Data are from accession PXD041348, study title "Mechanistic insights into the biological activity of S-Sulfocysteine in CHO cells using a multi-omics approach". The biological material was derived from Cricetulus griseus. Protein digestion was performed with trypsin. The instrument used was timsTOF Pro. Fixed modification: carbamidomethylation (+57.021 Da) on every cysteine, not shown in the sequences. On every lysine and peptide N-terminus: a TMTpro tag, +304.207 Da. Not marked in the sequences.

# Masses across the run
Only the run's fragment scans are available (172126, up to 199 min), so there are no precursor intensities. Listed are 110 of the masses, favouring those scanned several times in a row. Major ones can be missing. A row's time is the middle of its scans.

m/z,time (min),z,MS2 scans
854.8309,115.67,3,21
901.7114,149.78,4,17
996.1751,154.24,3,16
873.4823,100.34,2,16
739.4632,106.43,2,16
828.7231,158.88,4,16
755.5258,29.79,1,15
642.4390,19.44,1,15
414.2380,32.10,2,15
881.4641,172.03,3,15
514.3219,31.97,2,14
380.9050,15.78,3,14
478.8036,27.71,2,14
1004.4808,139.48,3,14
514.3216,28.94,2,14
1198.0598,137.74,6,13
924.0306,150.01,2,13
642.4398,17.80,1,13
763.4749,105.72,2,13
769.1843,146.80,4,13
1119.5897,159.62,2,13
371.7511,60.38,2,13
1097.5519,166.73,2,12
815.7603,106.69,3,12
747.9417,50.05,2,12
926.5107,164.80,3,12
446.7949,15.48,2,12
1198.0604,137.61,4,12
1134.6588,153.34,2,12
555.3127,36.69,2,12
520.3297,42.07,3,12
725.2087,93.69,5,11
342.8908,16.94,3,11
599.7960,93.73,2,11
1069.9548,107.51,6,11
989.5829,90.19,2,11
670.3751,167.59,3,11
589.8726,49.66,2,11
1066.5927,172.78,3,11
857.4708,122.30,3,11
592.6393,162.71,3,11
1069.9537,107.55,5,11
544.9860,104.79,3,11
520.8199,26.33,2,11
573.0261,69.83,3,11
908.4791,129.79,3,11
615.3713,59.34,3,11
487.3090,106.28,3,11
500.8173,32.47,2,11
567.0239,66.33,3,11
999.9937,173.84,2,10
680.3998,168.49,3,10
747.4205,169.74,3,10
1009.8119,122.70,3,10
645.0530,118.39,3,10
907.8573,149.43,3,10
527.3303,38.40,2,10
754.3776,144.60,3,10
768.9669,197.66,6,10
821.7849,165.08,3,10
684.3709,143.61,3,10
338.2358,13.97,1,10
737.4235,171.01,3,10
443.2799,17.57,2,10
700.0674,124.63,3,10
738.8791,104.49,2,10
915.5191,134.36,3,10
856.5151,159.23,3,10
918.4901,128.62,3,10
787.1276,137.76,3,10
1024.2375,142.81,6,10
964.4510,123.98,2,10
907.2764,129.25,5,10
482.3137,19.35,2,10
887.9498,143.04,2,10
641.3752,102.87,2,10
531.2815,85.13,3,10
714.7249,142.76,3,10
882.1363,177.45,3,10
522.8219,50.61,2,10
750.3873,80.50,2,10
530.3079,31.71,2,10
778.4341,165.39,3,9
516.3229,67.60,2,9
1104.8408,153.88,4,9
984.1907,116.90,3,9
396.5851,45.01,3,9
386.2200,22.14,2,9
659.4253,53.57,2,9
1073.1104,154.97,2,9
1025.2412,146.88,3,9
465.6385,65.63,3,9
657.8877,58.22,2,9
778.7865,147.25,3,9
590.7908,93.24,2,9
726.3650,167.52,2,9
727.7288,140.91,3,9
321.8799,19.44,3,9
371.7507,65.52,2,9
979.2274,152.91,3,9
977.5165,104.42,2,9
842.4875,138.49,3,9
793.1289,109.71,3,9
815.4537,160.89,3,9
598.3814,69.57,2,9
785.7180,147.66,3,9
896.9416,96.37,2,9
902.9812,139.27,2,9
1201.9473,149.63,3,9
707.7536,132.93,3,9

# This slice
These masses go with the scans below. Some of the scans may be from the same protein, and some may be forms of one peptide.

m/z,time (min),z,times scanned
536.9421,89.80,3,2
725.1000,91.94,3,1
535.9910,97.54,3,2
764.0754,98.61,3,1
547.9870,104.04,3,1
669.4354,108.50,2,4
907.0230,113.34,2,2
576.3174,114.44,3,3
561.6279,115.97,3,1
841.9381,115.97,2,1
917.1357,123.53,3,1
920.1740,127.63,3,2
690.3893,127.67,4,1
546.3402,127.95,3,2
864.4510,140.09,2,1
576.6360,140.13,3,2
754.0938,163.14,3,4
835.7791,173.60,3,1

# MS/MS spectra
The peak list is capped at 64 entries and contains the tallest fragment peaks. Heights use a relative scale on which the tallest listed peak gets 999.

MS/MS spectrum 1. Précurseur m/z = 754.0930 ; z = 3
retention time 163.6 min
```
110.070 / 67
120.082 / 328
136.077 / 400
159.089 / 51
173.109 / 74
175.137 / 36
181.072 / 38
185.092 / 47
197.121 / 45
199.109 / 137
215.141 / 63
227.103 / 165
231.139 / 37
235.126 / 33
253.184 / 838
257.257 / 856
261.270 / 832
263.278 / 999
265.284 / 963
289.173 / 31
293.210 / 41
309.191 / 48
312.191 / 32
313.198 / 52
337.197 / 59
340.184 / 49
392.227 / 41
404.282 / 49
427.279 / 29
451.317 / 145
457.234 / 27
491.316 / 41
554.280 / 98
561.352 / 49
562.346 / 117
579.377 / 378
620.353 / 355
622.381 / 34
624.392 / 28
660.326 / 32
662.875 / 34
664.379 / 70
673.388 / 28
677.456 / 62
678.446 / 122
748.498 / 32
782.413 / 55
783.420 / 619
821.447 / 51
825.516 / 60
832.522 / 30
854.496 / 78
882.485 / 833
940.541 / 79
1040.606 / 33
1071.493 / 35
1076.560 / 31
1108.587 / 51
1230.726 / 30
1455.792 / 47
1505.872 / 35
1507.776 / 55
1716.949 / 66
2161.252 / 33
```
Peptide matches:
#1 VSEYVPEIVDFVQK 0.99
Source protein: Cysteine--tRNA ligase, cytoplasmic (Cars1, A0A8C2MNF9)
Fragment annotation: 451.317 (y1 +K), 579.377 (y2 +Q), 678.446 (y3 +V), 825.516 (y4 +F), 940.541 (y5 +D), 404.282 (b1 +V), 491.316 (b2 +S), 620.353 (b3 +E), 783.420 (b4 +Y), 882.485 (b5 +V), 1108.587 (b7 +PE), 562.346 (y2-NH3), 854.496 (a5), 340.184 (int(PEI)), 554.280 (int(PEIVD)), 120.082 (imm F), 136.077 (imm Y)

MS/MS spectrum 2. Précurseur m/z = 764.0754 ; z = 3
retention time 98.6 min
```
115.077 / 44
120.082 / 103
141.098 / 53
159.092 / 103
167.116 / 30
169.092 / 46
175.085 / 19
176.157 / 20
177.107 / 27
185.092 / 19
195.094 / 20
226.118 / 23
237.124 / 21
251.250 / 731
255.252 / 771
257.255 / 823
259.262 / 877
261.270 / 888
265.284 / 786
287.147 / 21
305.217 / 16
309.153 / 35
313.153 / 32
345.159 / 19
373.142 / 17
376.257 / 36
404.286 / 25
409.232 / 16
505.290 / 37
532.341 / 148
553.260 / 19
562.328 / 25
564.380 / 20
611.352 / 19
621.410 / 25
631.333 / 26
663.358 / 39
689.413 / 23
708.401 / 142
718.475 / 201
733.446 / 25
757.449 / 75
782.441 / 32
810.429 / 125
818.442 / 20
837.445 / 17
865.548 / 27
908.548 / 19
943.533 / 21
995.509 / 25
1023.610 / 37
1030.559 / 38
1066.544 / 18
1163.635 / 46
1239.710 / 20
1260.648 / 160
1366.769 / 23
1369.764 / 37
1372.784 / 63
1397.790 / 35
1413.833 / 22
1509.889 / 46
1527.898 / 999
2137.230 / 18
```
Peptide matches:
#1 VQPQWSPPAGTEPCK 0.90
Source protein: Cysteine--tRNA ligase, cytoplasmic (Cars1, A0A8C2MNF9)
Fragment annotation: 611.352 (y2 +CK), 708.401 (y3 +P), 837.445 (y4 +E), 995.509 (y6 +GT), 1066.544 (y7 +A), 1260.648 (y9 +PP), 404.286 (b1 +V), 532.341 (b2 +Q), 757.449 (b4 +PQ), 943.533 (b5 +W), 1030.559 (b6 +S), 159.092 (imm W)

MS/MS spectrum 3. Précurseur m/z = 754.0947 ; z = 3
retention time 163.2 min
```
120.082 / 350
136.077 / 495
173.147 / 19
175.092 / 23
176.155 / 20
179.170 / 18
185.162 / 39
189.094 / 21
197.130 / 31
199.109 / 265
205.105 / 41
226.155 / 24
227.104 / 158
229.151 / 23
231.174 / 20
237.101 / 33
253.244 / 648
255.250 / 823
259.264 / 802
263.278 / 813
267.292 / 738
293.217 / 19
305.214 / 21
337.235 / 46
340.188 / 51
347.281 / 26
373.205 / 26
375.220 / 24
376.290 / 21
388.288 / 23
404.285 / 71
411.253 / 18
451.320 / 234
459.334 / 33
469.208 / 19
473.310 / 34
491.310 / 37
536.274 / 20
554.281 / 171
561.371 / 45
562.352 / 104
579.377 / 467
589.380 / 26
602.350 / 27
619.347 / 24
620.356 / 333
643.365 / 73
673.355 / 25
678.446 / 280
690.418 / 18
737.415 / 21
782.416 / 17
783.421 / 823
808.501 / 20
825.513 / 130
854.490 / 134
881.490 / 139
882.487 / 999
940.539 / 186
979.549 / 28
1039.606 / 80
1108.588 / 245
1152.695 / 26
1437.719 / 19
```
Same precursor as scan 1 and at about the same time. Recurring here: that scan's b4, b5, b7, y1, y2, y3, y4 and y5.
Peptide matches:
#1 VSEYVPEIVDFVQK 0.99
Source protein: Cysteine--tRNA ligase, cytoplasmic (Cars1, A0A8C2MNF9)
Fragment annotation: 451.320 (y1 +K), 579.377 (y2 +Q), 678.446 (y3 +V), 825.513 (y4 +F), 940.539 (y5 +D), 1039.606 (y6 +V), 1152.695 (y7 +I), 404.285 (b1 +V), 491.310 (b2 +S), 620.356 (b3 +E), 783.421 (b4 +Y), 882.487 (b5 +V), 979.549 (b6 +P), 1108.588 (b7 +E), 561.371 (y2-H2O), 562.352 (y2-NH3), 473.310 (b2-H2O), 602.350 (b3-H2O), 376.290 (a1), 854.490 (a5), 197.130 (int(VP)), 199.109 (int(PE-CO)), 227.104 (int(PE)), 340.188 (int(PEI)), 554.281 (int(PEIVD)), 120.082 (imm F), 136.077 (imm Y), 305.214 (tag ion)

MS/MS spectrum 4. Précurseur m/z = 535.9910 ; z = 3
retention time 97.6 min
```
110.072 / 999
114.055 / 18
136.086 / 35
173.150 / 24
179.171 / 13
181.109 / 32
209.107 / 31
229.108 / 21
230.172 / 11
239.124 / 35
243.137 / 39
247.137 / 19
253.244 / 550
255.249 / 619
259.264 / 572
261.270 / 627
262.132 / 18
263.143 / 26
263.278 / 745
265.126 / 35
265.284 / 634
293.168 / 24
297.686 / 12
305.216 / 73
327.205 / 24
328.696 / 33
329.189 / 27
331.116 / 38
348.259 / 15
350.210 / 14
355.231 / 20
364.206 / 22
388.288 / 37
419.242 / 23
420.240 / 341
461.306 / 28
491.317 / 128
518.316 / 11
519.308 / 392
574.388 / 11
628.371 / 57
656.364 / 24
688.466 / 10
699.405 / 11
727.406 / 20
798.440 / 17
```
Peptide matches:
#1 DVHAALKPF 0.98
Source protein: Cysteine--tRNA ligase, cytoplasmic (Cars1, A0A8C2MNF9)
Fragment annotation: 420.240 (b1 +D), 519.308 (b2 +V), 656.364 (b3 +H), 727.406 (b4 +A), 364.206 (b4^2), 798.440 (b5 +A), 491.317 (a2), 628.371 (a3), 699.405 (a4), 688.466 (int(AALK)), 110.072 (imm H), 305.216 (tag ion)

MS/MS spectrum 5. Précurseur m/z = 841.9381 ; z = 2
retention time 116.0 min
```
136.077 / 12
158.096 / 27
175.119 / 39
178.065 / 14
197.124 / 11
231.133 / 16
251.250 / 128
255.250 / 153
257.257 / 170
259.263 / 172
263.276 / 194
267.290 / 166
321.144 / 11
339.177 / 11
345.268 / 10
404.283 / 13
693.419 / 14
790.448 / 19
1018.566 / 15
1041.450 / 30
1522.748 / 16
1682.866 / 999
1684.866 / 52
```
Peptide matches:
#1 VCCEGMLIQLR 0.90
Source protein: PAT complex subunit CCDC47 (Ccdc47, A0A8C2MWT2)
Fragment annotation: 175.119 (y1 +R), 404.283 (b1 +V), 1041.450 (b6), 1682.866 (p)

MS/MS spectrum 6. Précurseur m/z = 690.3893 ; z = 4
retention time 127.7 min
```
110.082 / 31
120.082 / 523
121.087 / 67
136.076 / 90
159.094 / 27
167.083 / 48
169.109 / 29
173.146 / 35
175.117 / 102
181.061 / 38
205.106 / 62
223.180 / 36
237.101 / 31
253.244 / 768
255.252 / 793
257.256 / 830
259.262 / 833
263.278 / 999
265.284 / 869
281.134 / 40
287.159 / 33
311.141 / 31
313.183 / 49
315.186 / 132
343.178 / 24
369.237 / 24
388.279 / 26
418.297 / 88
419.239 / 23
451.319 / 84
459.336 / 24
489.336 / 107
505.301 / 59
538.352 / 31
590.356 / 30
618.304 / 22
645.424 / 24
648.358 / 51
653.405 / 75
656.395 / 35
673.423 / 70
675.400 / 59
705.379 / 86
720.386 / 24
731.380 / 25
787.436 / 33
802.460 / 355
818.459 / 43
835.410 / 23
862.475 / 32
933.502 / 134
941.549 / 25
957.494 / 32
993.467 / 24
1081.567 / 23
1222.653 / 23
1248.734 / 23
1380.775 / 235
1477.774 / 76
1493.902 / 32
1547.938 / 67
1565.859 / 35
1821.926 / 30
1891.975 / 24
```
Peptide matches:
#1 IAPSEMFLSETDKYSK 0.90
Source protein: Cysteine--tRNA ligase, cytoplasmic (Cars1, A0A8C2MNF9)
Fragment annotation: 451.319 (y1 +K), 538.352 (y2 +S), 1248.734 (y5 +DKY), 675.400 (y6^2 +T), 1565.859 (y8 +SE), 418.297 (b1 +I), 489.336 (b2 +A), 673.423 (b4 +PS), 802.460 (b5 +E), 933.502 (b6 +M), 645.424 (a4), 120.082 (imm F), 136.076 (imm Y), 121.087 (imm F 13C)

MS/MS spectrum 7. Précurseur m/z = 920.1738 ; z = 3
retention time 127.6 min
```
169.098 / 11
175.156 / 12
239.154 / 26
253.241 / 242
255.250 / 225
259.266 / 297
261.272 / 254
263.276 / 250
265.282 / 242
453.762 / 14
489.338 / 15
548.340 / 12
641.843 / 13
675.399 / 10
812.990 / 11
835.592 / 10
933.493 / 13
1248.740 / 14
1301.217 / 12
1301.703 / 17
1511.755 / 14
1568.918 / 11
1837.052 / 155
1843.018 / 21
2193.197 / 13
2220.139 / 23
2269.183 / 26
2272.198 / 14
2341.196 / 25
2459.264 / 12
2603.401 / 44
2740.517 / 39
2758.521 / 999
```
Same neutral mass as scan 6, in a different charge state and at about the same time. The peaks in common include that scan's b2, b6, y5 and y6^2.
Peptide matches:
#1 IAPSEMFLSETDKYSK 0.90
Source protein: Cysteine--tRNA ligase, cytoplasmic (Cars1, A0A8C2MNF9)
Fragment annotation: 1248.740 (y5), 675.399 (y6^2 +T), 2341.196 (y15), 489.338 (b2 +IA), 933.493 (b6), 2758.521 (p)

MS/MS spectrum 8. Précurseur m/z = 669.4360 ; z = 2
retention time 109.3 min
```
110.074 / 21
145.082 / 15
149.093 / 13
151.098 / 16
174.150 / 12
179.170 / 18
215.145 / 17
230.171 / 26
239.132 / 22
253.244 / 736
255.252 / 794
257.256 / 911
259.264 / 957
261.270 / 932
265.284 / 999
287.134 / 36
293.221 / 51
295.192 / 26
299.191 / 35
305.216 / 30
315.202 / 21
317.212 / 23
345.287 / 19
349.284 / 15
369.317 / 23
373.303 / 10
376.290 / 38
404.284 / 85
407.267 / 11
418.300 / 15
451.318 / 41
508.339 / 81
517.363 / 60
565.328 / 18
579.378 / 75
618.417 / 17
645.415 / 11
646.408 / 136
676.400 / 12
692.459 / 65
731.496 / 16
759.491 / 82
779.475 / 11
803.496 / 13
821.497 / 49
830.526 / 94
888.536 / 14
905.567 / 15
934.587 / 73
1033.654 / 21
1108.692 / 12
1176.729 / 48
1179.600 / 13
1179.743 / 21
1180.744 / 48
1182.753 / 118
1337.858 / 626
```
Peptide matches:
#1 VLELAGK 0.85
Source protein: Glutamine amidotransferase like class 1 domain containing 3A (Gatd3, A0A8C2MM68)
Fragment annotation: 451.318 (y1 +K), 508.339 (y2 +G), 579.378 (y3 +A), 692.459 (y4 +L), 821.497 (y5 +E), 934.587 (y6 +L), 404.284 (b1 +V), 517.363 (b2 +L), 646.408 (b3 +E), 759.491 (b4 +L), 830.526 (b5 +A), 803.496 (y5-H2O), 376.290 (a1), 618.417 (a3), 731.496 (a4), 1337.858 (p)

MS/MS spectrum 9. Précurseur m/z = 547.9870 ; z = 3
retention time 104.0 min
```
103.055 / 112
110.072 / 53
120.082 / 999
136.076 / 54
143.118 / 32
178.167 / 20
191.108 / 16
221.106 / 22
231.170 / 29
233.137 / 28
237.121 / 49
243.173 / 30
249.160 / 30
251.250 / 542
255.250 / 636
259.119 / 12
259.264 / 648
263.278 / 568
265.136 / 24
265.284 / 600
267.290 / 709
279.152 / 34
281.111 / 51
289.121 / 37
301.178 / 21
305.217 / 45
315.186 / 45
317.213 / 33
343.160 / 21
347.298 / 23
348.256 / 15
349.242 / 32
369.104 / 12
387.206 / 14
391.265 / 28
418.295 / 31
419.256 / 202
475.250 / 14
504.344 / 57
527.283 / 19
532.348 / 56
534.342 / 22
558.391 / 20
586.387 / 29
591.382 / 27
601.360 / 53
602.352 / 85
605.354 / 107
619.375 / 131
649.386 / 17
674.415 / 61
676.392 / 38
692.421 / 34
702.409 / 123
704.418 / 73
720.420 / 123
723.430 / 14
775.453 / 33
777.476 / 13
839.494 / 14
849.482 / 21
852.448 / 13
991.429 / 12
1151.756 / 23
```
Peptide matches:
#1 NLSTFAVD(-h2o)GK 0.85
Source protein: Glutamine amidotransferase like class 1 domain containing 3A (Gatd3, A0A8C2MM68)
Fragment annotation: 605.354 (y3 +D(-h2o)GK), 704.418 (y4 +V), 775.453 (y5 +A), 419.256 (b1 +N), 532.348 (b2 +L), 619.375 (b3 +S), 720.420 (b4 +T), 601.360 (b3-H2O), 602.352 (b3-NH3), 702.409 (b4-H2O), 849.482 (b5-H2O), 391.265 (a1), 504.344 (a2), 591.382 (a3), 692.421 (a4), 120.082 (imm F)

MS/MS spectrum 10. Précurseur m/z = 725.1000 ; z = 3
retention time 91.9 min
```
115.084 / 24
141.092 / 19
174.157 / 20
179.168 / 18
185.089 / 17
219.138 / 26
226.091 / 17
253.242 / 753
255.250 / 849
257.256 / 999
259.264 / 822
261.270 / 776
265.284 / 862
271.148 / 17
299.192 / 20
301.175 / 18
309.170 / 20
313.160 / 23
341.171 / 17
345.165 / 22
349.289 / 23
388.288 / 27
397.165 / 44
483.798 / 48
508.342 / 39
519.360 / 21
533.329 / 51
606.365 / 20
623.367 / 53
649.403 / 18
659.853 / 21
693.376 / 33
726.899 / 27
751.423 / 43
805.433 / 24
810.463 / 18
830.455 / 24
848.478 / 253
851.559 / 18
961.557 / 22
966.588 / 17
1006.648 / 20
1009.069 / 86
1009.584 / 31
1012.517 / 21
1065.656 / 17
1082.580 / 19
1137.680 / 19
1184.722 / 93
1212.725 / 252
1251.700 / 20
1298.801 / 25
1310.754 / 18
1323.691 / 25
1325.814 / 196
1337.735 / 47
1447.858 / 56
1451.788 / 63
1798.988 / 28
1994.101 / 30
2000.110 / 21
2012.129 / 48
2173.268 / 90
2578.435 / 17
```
Peptide matches:
#1 NKDVFIPQDGK 0.90
Source protein: Cysteine--tRNA ligase, cytoplasmic (Cars1, A0A8C2MNF9)
Fragment annotation: 508.342 (y2 +GK), 623.367 (y3 +D), 751.423 (y4 +Q), 848.478 (y5 +P), 961.557 (y6 +I), 851.559 (b2 +NK), 966.588 (b3 +D), 483.798 (b3^2), 1065.656 (b4 +V), 533.329 (b4^2), 1212.725 (b5 +F), 1325.814 (b6 +I), 1184.722 (a5), 2173.268 (p)

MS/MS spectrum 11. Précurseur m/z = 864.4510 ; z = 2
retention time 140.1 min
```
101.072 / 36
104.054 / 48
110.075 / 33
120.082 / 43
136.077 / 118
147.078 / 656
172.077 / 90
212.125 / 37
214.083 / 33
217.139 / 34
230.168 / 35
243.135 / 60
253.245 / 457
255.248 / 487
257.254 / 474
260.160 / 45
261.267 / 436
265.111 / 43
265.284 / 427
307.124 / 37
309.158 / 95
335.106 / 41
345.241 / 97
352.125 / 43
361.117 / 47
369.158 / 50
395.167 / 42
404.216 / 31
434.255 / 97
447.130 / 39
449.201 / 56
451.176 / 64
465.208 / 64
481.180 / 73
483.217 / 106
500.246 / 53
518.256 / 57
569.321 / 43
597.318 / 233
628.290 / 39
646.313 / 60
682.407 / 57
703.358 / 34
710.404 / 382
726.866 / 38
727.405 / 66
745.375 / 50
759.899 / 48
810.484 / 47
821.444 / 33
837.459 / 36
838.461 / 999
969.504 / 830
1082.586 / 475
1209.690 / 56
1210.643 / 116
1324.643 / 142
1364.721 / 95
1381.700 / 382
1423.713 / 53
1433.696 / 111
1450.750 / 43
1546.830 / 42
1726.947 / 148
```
Peptide matches:
#1 EYLQMLQNGSLQ 0.99
Source protein: Cysteine--tRNA ligase, cytoplasmic (Cars1, A0A8C2MNF9)
Fragment annotation: 147.078 (y1 +Q), 260.160 (y2 +L), 404.216 (y4 +GS), 518.256 (y5 +N), 646.313 (y6 +Q), 434.255 (b1 +E), 597.318 (b2 +Y), 710.404 (b3 +L), 838.461 (b4 +Q), 969.504 (b5 +M), 1082.586 (b6 +L), 1210.643 (b7 +Q), 1381.700 (b9 +NG), 243.135 (y2-NH3), 500.246 (y5-H2O), 821.444 (b4-NH3), 569.321 (a2), 682.407 (a3), 101.072 (imm Q), 104.054 (imm M), 136.077 (imm Y)

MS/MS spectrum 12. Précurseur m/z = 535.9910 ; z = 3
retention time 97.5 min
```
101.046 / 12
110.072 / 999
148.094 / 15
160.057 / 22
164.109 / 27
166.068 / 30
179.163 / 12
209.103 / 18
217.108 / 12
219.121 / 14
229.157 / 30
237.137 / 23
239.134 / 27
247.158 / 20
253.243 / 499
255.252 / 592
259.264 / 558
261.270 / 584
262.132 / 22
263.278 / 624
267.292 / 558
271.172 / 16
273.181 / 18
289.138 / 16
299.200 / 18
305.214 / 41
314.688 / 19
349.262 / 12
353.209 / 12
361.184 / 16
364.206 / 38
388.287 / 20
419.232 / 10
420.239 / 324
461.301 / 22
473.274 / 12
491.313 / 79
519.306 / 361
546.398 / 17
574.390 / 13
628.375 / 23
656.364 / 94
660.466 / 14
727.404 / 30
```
The same precursor as scan 4 and at about the same time. The peaks in common include that scan's b1, b2, b3, b4 and b4^2.
Peptide matches:
#1 DVHAALKPF 0.90
Source protein: Cysteine--tRNA ligase, cytoplasmic (Cars1, A0A8C2MNF9)
Fragment annotation: 420.239 (b1 +D), 519.306 (b2 +V), 656.364 (b3 +H), 727.404 (b4 +A), 364.206 (b4^2), 491.313 (a2), 628.375 (a3), 110.072 (imm H), 305.214 (tag ion)

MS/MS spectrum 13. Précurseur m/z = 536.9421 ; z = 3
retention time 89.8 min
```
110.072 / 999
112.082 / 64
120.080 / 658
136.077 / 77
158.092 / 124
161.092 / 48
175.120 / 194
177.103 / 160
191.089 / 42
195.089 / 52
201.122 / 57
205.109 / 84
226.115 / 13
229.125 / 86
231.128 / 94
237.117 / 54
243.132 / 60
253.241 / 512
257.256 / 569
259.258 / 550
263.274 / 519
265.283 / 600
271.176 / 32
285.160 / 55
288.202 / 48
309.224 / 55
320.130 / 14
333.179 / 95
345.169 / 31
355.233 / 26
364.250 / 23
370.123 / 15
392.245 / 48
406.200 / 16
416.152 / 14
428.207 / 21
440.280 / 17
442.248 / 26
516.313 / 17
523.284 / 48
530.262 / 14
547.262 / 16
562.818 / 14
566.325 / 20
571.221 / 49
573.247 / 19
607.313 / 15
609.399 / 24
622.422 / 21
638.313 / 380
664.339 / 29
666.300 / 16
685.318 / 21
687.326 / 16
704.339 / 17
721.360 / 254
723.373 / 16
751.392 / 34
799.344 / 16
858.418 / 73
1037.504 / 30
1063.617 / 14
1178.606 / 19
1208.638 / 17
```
Peptide matches:
#1 SMDIHGGGFDLR 0.99
Source protein: Cysteine--tRNA ligase, cytoplasmic (Cars1, A0A8C2MNF9)
Fragment annotation: 175.120 (y1 +R), 288.202 (y2 +L), 607.313 (y5 +GFD), 664.339 (y6 +G), 721.360 (y7 +G), 858.418 (y8 +H), 392.245 (b1 +S), 523.284 (b2 +M), 638.313 (b3 +D), 751.392 (b4 +I), 530.262 (b8^2), 158.092 (y1-NH3), 271.176 (y2-NH3), 704.339 (y7-NH3), 364.250 (a1), 195.089 (int(HG)), 110.072 (imm H), 120.080 (imm F)

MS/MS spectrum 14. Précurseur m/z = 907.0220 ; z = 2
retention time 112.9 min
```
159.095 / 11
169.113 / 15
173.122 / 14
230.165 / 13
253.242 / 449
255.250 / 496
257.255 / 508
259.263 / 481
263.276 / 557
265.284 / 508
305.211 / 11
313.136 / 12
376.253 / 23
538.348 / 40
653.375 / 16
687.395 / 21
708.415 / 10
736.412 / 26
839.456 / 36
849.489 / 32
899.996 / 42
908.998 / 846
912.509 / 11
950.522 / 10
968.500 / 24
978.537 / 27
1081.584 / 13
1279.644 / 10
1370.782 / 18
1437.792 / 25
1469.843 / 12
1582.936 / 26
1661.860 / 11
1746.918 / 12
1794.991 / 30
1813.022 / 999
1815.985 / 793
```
Peptide matches:
#1 APVDITGQFEK 0.90
Source protein: Cysteine--tRNA ligase, cytoplasmic (Cars1, A0A8C2MNF9)
Fragment annotation: 912.509 (y5), 1437.792 (y10), 376.253 (b1 +A), 687.395 (b4 +PVD)

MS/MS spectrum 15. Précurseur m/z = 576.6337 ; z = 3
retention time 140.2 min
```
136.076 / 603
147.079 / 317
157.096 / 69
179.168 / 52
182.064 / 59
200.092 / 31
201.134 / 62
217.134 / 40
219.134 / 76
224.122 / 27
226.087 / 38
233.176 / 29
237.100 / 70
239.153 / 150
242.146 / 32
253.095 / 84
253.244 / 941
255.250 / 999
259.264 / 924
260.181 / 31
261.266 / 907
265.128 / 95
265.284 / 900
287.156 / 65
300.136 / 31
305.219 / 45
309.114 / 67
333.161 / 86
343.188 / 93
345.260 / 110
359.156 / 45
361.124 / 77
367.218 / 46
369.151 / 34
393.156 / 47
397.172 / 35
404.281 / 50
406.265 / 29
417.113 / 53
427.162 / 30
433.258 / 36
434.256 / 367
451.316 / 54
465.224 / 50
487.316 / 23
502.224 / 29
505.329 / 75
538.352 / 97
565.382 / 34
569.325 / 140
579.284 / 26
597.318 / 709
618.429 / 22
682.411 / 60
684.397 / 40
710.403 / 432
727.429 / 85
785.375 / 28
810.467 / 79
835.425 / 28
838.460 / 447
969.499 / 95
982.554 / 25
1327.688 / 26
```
Same neutral mass as scan 11, at another charge and at about the same time. Recurring here: scan 11's b1, b2, b3, b4 and b5.
Peptide matches:
#1 EYLQMLQNGSLQ 0.95
Source protein: Cysteine--tRNA ligase, cytoplasmic (Cars1, A0A8C2MNF9)
Fragment annotation: 434.256 (b1 +E), 597.318 (b2 +Y), 710.403 (b3 +L), 838.460 (b4 +Q), 969.499 (b5 +M), 406.265 (a1), 569.325 (a2), 682.411 (a3), 810.467 (a4), 136.076 (imm Y)

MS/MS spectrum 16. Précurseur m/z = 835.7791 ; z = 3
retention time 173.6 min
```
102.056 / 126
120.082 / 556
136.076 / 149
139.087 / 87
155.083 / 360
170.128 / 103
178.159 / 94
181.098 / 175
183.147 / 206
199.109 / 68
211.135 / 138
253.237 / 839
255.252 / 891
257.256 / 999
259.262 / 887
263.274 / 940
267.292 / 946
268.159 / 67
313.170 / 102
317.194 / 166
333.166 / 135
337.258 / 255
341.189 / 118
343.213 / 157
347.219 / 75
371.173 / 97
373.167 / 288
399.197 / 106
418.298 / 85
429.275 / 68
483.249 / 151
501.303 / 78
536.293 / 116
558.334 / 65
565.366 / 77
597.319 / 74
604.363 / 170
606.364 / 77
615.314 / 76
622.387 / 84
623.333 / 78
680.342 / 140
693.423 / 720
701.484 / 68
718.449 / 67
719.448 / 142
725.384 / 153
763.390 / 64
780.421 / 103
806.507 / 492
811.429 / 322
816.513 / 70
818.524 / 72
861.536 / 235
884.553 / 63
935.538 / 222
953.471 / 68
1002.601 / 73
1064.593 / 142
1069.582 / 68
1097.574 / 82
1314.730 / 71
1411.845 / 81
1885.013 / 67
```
Peptide matches:
#1 IFGAIEEESPLGFPVGGPGTNL 0.90
Source protein: Cysteine--tRNA ligase, cytoplasmic (Cars1, A0A8C2MNF9)
Fragment annotation: 615.314 (y7), 811.429 (y9 +PV), 418.298 (b1 +I), 565.366 (b2 +F), 622.387 (b3 +G), 693.423 (b4 +A), 806.507 (b5 +I), 1064.593 (b7 +EE), 102.056 (imm E), 120.082 (imm F)

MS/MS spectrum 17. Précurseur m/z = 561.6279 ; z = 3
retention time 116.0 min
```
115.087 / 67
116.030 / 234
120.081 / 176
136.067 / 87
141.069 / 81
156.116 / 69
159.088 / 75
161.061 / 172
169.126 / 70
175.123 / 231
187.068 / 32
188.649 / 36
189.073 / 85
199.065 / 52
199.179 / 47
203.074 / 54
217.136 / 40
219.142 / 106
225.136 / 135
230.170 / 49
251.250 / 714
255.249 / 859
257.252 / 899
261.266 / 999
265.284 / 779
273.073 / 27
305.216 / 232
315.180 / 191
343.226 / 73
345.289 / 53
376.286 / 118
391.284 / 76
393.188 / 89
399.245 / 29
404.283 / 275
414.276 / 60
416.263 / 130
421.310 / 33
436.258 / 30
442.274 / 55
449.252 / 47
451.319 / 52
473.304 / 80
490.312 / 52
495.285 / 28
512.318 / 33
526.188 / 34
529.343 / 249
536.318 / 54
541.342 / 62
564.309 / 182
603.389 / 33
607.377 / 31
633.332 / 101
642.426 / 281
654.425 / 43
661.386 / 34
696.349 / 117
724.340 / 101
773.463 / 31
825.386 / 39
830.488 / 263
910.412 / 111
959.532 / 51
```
Peptide matches:
#1 VCCEGMLIQLR 0.99
Source protein: PAT complex subunit CCDC47 (Ccdc47, A0A8C2MWT2)
Fragment annotation: 416.263 (y3 +QLR), 529.343 (y4 +I), 642.426 (y5 +L), 773.463 (y6 +M), 830.488 (y7 +G), 959.532 (y8 +E), 404.283 (b1 +V), 564.309 (b2 +C), 724.340 (b3 +C), 910.412 (b5 +EG), 512.318 (y4-NH3), 376.286 (a1), 536.318 (a2), 696.349 (a3)

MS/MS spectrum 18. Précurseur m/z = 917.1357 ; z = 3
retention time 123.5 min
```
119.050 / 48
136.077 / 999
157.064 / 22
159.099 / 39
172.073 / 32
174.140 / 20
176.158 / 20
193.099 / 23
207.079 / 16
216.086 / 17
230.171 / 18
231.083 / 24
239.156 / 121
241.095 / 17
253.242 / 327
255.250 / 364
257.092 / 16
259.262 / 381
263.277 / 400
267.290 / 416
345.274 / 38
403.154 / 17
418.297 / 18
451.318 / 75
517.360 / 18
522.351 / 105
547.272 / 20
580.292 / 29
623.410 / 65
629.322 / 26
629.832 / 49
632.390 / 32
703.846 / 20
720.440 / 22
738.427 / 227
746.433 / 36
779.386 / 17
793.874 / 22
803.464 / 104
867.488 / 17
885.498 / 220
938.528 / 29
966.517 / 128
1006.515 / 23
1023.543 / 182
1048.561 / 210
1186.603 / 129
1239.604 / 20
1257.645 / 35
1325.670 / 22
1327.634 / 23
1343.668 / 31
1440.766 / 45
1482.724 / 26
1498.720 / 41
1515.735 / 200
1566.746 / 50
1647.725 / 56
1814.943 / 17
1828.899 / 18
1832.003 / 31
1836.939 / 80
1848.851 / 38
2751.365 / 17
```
Peptide matches:
#1 IVDNGYGYASNGSVYFDTAK 0.99
Source protein: Cysteine--tRNA ligase, cytoplasmic (Cars1, A0A8C2MNF9)
Fragment annotation: 451.318 (y1 +K), 522.351 (y2 +A), 623.410 (y3 +T), 738.427 (y4 +D), 885.498 (y5 +F), 1048.561 (y6 +Y), 418.297 (b1 +I), 517.360 (b2 +V), 632.390 (b3 +D), 746.433 (b4 +N), 803.464 (b5 +G), 966.517 (b6 +Y), 1023.543 (b7 +G), 1186.603 (b8 +Y), 1257.645 (b9 +A), 1515.735 (b12 +SNG), 867.488 (y5-H2O), 1006.515 (b7-NH3), 1327.634 (b10-NH3), 1498.720 (b12-NH3), 938.528 (a6), 172.073 (int(NG)), 136.077 (imm Y)

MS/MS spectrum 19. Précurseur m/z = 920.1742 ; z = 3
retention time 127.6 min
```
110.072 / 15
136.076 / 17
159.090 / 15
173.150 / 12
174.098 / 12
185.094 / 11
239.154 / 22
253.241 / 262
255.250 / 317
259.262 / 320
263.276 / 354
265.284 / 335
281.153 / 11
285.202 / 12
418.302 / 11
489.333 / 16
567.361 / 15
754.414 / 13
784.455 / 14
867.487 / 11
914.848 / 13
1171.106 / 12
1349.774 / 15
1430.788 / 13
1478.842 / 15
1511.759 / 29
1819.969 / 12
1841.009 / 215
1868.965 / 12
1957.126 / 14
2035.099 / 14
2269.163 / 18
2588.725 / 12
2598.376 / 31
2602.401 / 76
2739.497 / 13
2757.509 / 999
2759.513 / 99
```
Peptide matches:
#1 IAPSEMFLSETDKYSK 0.90
Source protein: Cysteine--tRNA ligase, cytoplasmic (Cars1, A0A8C2MNF9)
Fragment annotation: 567.361 (y4^2), 1349.774 (y6 +TD), 1478.842 (y7 +E), 1171.106 (y15^2), 418.302 (b1 +I), 489.333 (b2 +A), 784.455 (b5-H2O), 136.076 (imm Y)

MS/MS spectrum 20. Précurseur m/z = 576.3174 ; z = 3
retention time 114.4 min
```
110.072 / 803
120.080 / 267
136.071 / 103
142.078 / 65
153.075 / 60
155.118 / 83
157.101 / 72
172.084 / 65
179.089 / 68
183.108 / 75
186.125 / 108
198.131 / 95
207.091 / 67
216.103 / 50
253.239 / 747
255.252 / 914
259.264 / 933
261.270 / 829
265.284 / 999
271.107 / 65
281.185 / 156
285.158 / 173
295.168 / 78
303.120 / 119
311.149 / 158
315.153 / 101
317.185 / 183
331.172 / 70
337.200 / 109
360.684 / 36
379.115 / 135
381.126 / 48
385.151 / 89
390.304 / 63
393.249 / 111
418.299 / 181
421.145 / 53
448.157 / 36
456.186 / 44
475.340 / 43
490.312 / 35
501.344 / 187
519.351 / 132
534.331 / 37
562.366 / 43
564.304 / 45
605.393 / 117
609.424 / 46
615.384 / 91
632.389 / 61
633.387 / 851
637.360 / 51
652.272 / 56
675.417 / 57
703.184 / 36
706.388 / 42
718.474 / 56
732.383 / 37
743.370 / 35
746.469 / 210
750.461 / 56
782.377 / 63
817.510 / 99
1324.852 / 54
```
Peptide matches:
#1 ITNLAQLNVANHD 0.99
Source protein: Glutamine amidotransferase like class 1 domain containing 3A (Gatd3, A0A8C2MM68)
Fragment annotation: 271.107 (y2 +HD), 385.151 (y3 +N), 456.186 (y4 +A), 782.377 (y7 +LNV), 418.299 (b1 +I), 519.351 (b2 +T), 633.387 (b3 +N), 746.469 (b4 +L), 817.510 (b5 +A), 652.272 (y6-NH3), 501.344 (b2-H2O), 615.384 (b3-H2O), 390.304 (a1), 605.393 (a3), 718.474 (a4), 285.158 (int(NVA)), 110.072 (imm H)

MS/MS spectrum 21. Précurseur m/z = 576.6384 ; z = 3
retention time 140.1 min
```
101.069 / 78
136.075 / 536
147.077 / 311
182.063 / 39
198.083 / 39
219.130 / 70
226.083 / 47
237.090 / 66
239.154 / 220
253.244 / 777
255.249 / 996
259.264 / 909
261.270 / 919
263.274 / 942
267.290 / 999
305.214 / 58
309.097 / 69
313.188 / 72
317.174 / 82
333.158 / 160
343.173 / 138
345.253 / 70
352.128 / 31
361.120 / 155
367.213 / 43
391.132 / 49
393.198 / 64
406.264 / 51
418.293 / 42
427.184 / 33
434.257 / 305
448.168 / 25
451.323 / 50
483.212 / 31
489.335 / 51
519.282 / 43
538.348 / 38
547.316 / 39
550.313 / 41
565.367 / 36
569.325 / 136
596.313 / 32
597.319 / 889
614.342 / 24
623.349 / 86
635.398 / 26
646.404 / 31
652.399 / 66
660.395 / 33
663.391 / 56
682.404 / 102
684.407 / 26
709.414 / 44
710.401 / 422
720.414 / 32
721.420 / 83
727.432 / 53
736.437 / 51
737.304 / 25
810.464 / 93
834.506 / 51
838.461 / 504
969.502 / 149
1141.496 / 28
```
Same neutral mass as scan 11, in a different charge state and at about the same time. Recurring here: scan 11's b1, b2, b3, b4, b5 and y1.
Peptide matches:
#1 EYLQMLQNGSLQ 0.98
Source protein: Cysteine--tRNA ligase, cytoplasmic (Cars1, A0A8C2MNF9)
Fragment annotation: 147.077 (y1 +Q), 434.257 (b1 +E), 597.319 (b2 +Y), 710.401 (b3 +L), 838.461 (b4 +Q), 969.502 (b5 +M), 406.264 (a1), 569.325 (a2), 682.404 (a3), 810.464 (a4), 136.075 (imm Y), 305.214 (tag ion)

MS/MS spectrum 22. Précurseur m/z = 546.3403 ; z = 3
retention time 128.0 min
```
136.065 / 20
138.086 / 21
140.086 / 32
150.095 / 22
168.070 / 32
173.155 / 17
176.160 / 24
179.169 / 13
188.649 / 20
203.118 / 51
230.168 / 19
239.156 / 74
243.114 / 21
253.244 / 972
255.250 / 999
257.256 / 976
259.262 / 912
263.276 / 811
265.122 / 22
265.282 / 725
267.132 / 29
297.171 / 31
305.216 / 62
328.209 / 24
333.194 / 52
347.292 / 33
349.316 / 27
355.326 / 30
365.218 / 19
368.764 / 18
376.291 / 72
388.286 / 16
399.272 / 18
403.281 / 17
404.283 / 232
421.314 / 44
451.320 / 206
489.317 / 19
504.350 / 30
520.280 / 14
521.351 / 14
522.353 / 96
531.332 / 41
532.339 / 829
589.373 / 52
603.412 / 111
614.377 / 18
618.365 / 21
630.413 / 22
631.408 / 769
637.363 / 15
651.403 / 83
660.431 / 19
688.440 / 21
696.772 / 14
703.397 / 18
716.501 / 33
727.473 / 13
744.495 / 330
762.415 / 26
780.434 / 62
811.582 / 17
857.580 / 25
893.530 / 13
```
Peptide matches:
#1 VQVLLEEAK 0.99
Source protein: Cysteine--tRNA ligase, cytoplasmic (Cars1, A0A8C2MNF9)
Fragment annotation: 451.320 (y1 +K), 522.353 (y2 +A), 651.403 (y3 +E), 780.434 (y4 +E), 893.530 (y5 +L), 404.283 (b1 +V), 532.339 (b2 +Q), 631.408 (b3 +V), 744.495 (b4 +L), 857.580 (b5 +L), 614.377 (b3-NH3), 727.473 (b4-NH3), 376.291 (a1), 504.350 (a2), 603.412 (a3), 716.501 (a4), 305.216 (tag ion)

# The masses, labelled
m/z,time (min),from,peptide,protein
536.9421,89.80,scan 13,SMDIHGGGFDLR,Cars1
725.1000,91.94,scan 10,NKDVFIPQDGK,Cars1
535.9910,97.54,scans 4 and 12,DVHAALKPF,Cars1
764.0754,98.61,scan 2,VQPQWSPPAGTEPCK,Cars1
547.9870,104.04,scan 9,NLSTFAVD(-h2o)GK,Gatd3
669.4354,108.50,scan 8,VLELAGK,Gatd3
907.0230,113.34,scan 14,APVDITGQFEK,Cars1
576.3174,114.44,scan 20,ITNLAQLNVANHD,Gatd3
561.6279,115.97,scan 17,VCCEGMLIQLR,Ccdc47
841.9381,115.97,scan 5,VCCEGMLIQLR,Ccdc47
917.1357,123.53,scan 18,IVDNGYGYASNGSVYFDTAK,Cars1
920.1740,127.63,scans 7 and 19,IAPSEMFLSETDKYSK,Cars1
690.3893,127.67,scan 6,IAPSEMFLSETDKYSK,Cars1
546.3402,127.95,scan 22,VQVLLEEAK,Cars1
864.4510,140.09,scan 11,EYLQMLQNGSLQ,Cars1
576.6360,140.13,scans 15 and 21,EYLQMLQNGSLQ,Cars1
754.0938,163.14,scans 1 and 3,VSEYVPEIVDFVQK,Cars1
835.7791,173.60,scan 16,IFGAIEEESPLGFPVGGPGTNL,Cars1

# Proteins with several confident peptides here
- Scans 1, 2, 3, 4, 6, 7, 10, 11, 12, 13, 14, 15, 16, 18, 19, 21 and 22: 11 peptides of Cysteine--tRNA ligase, cytoplasmic (Cars1, A0A8C2MNF9). These scans cover residues 97-111, 121-131, 211-219, 266-274, 324-357, 442-453, 555-565, 640-661, 768-783 and 820-831 of its 831 residues.
- Scans 8, 9 and 20: 3 peptides of Glutamine amidotransferase like class 1 domain containing 3A (Gatd3, A0A8C2MM68). These scans cover residues 115-127, 140-149 and 260-266 of its 266 residues.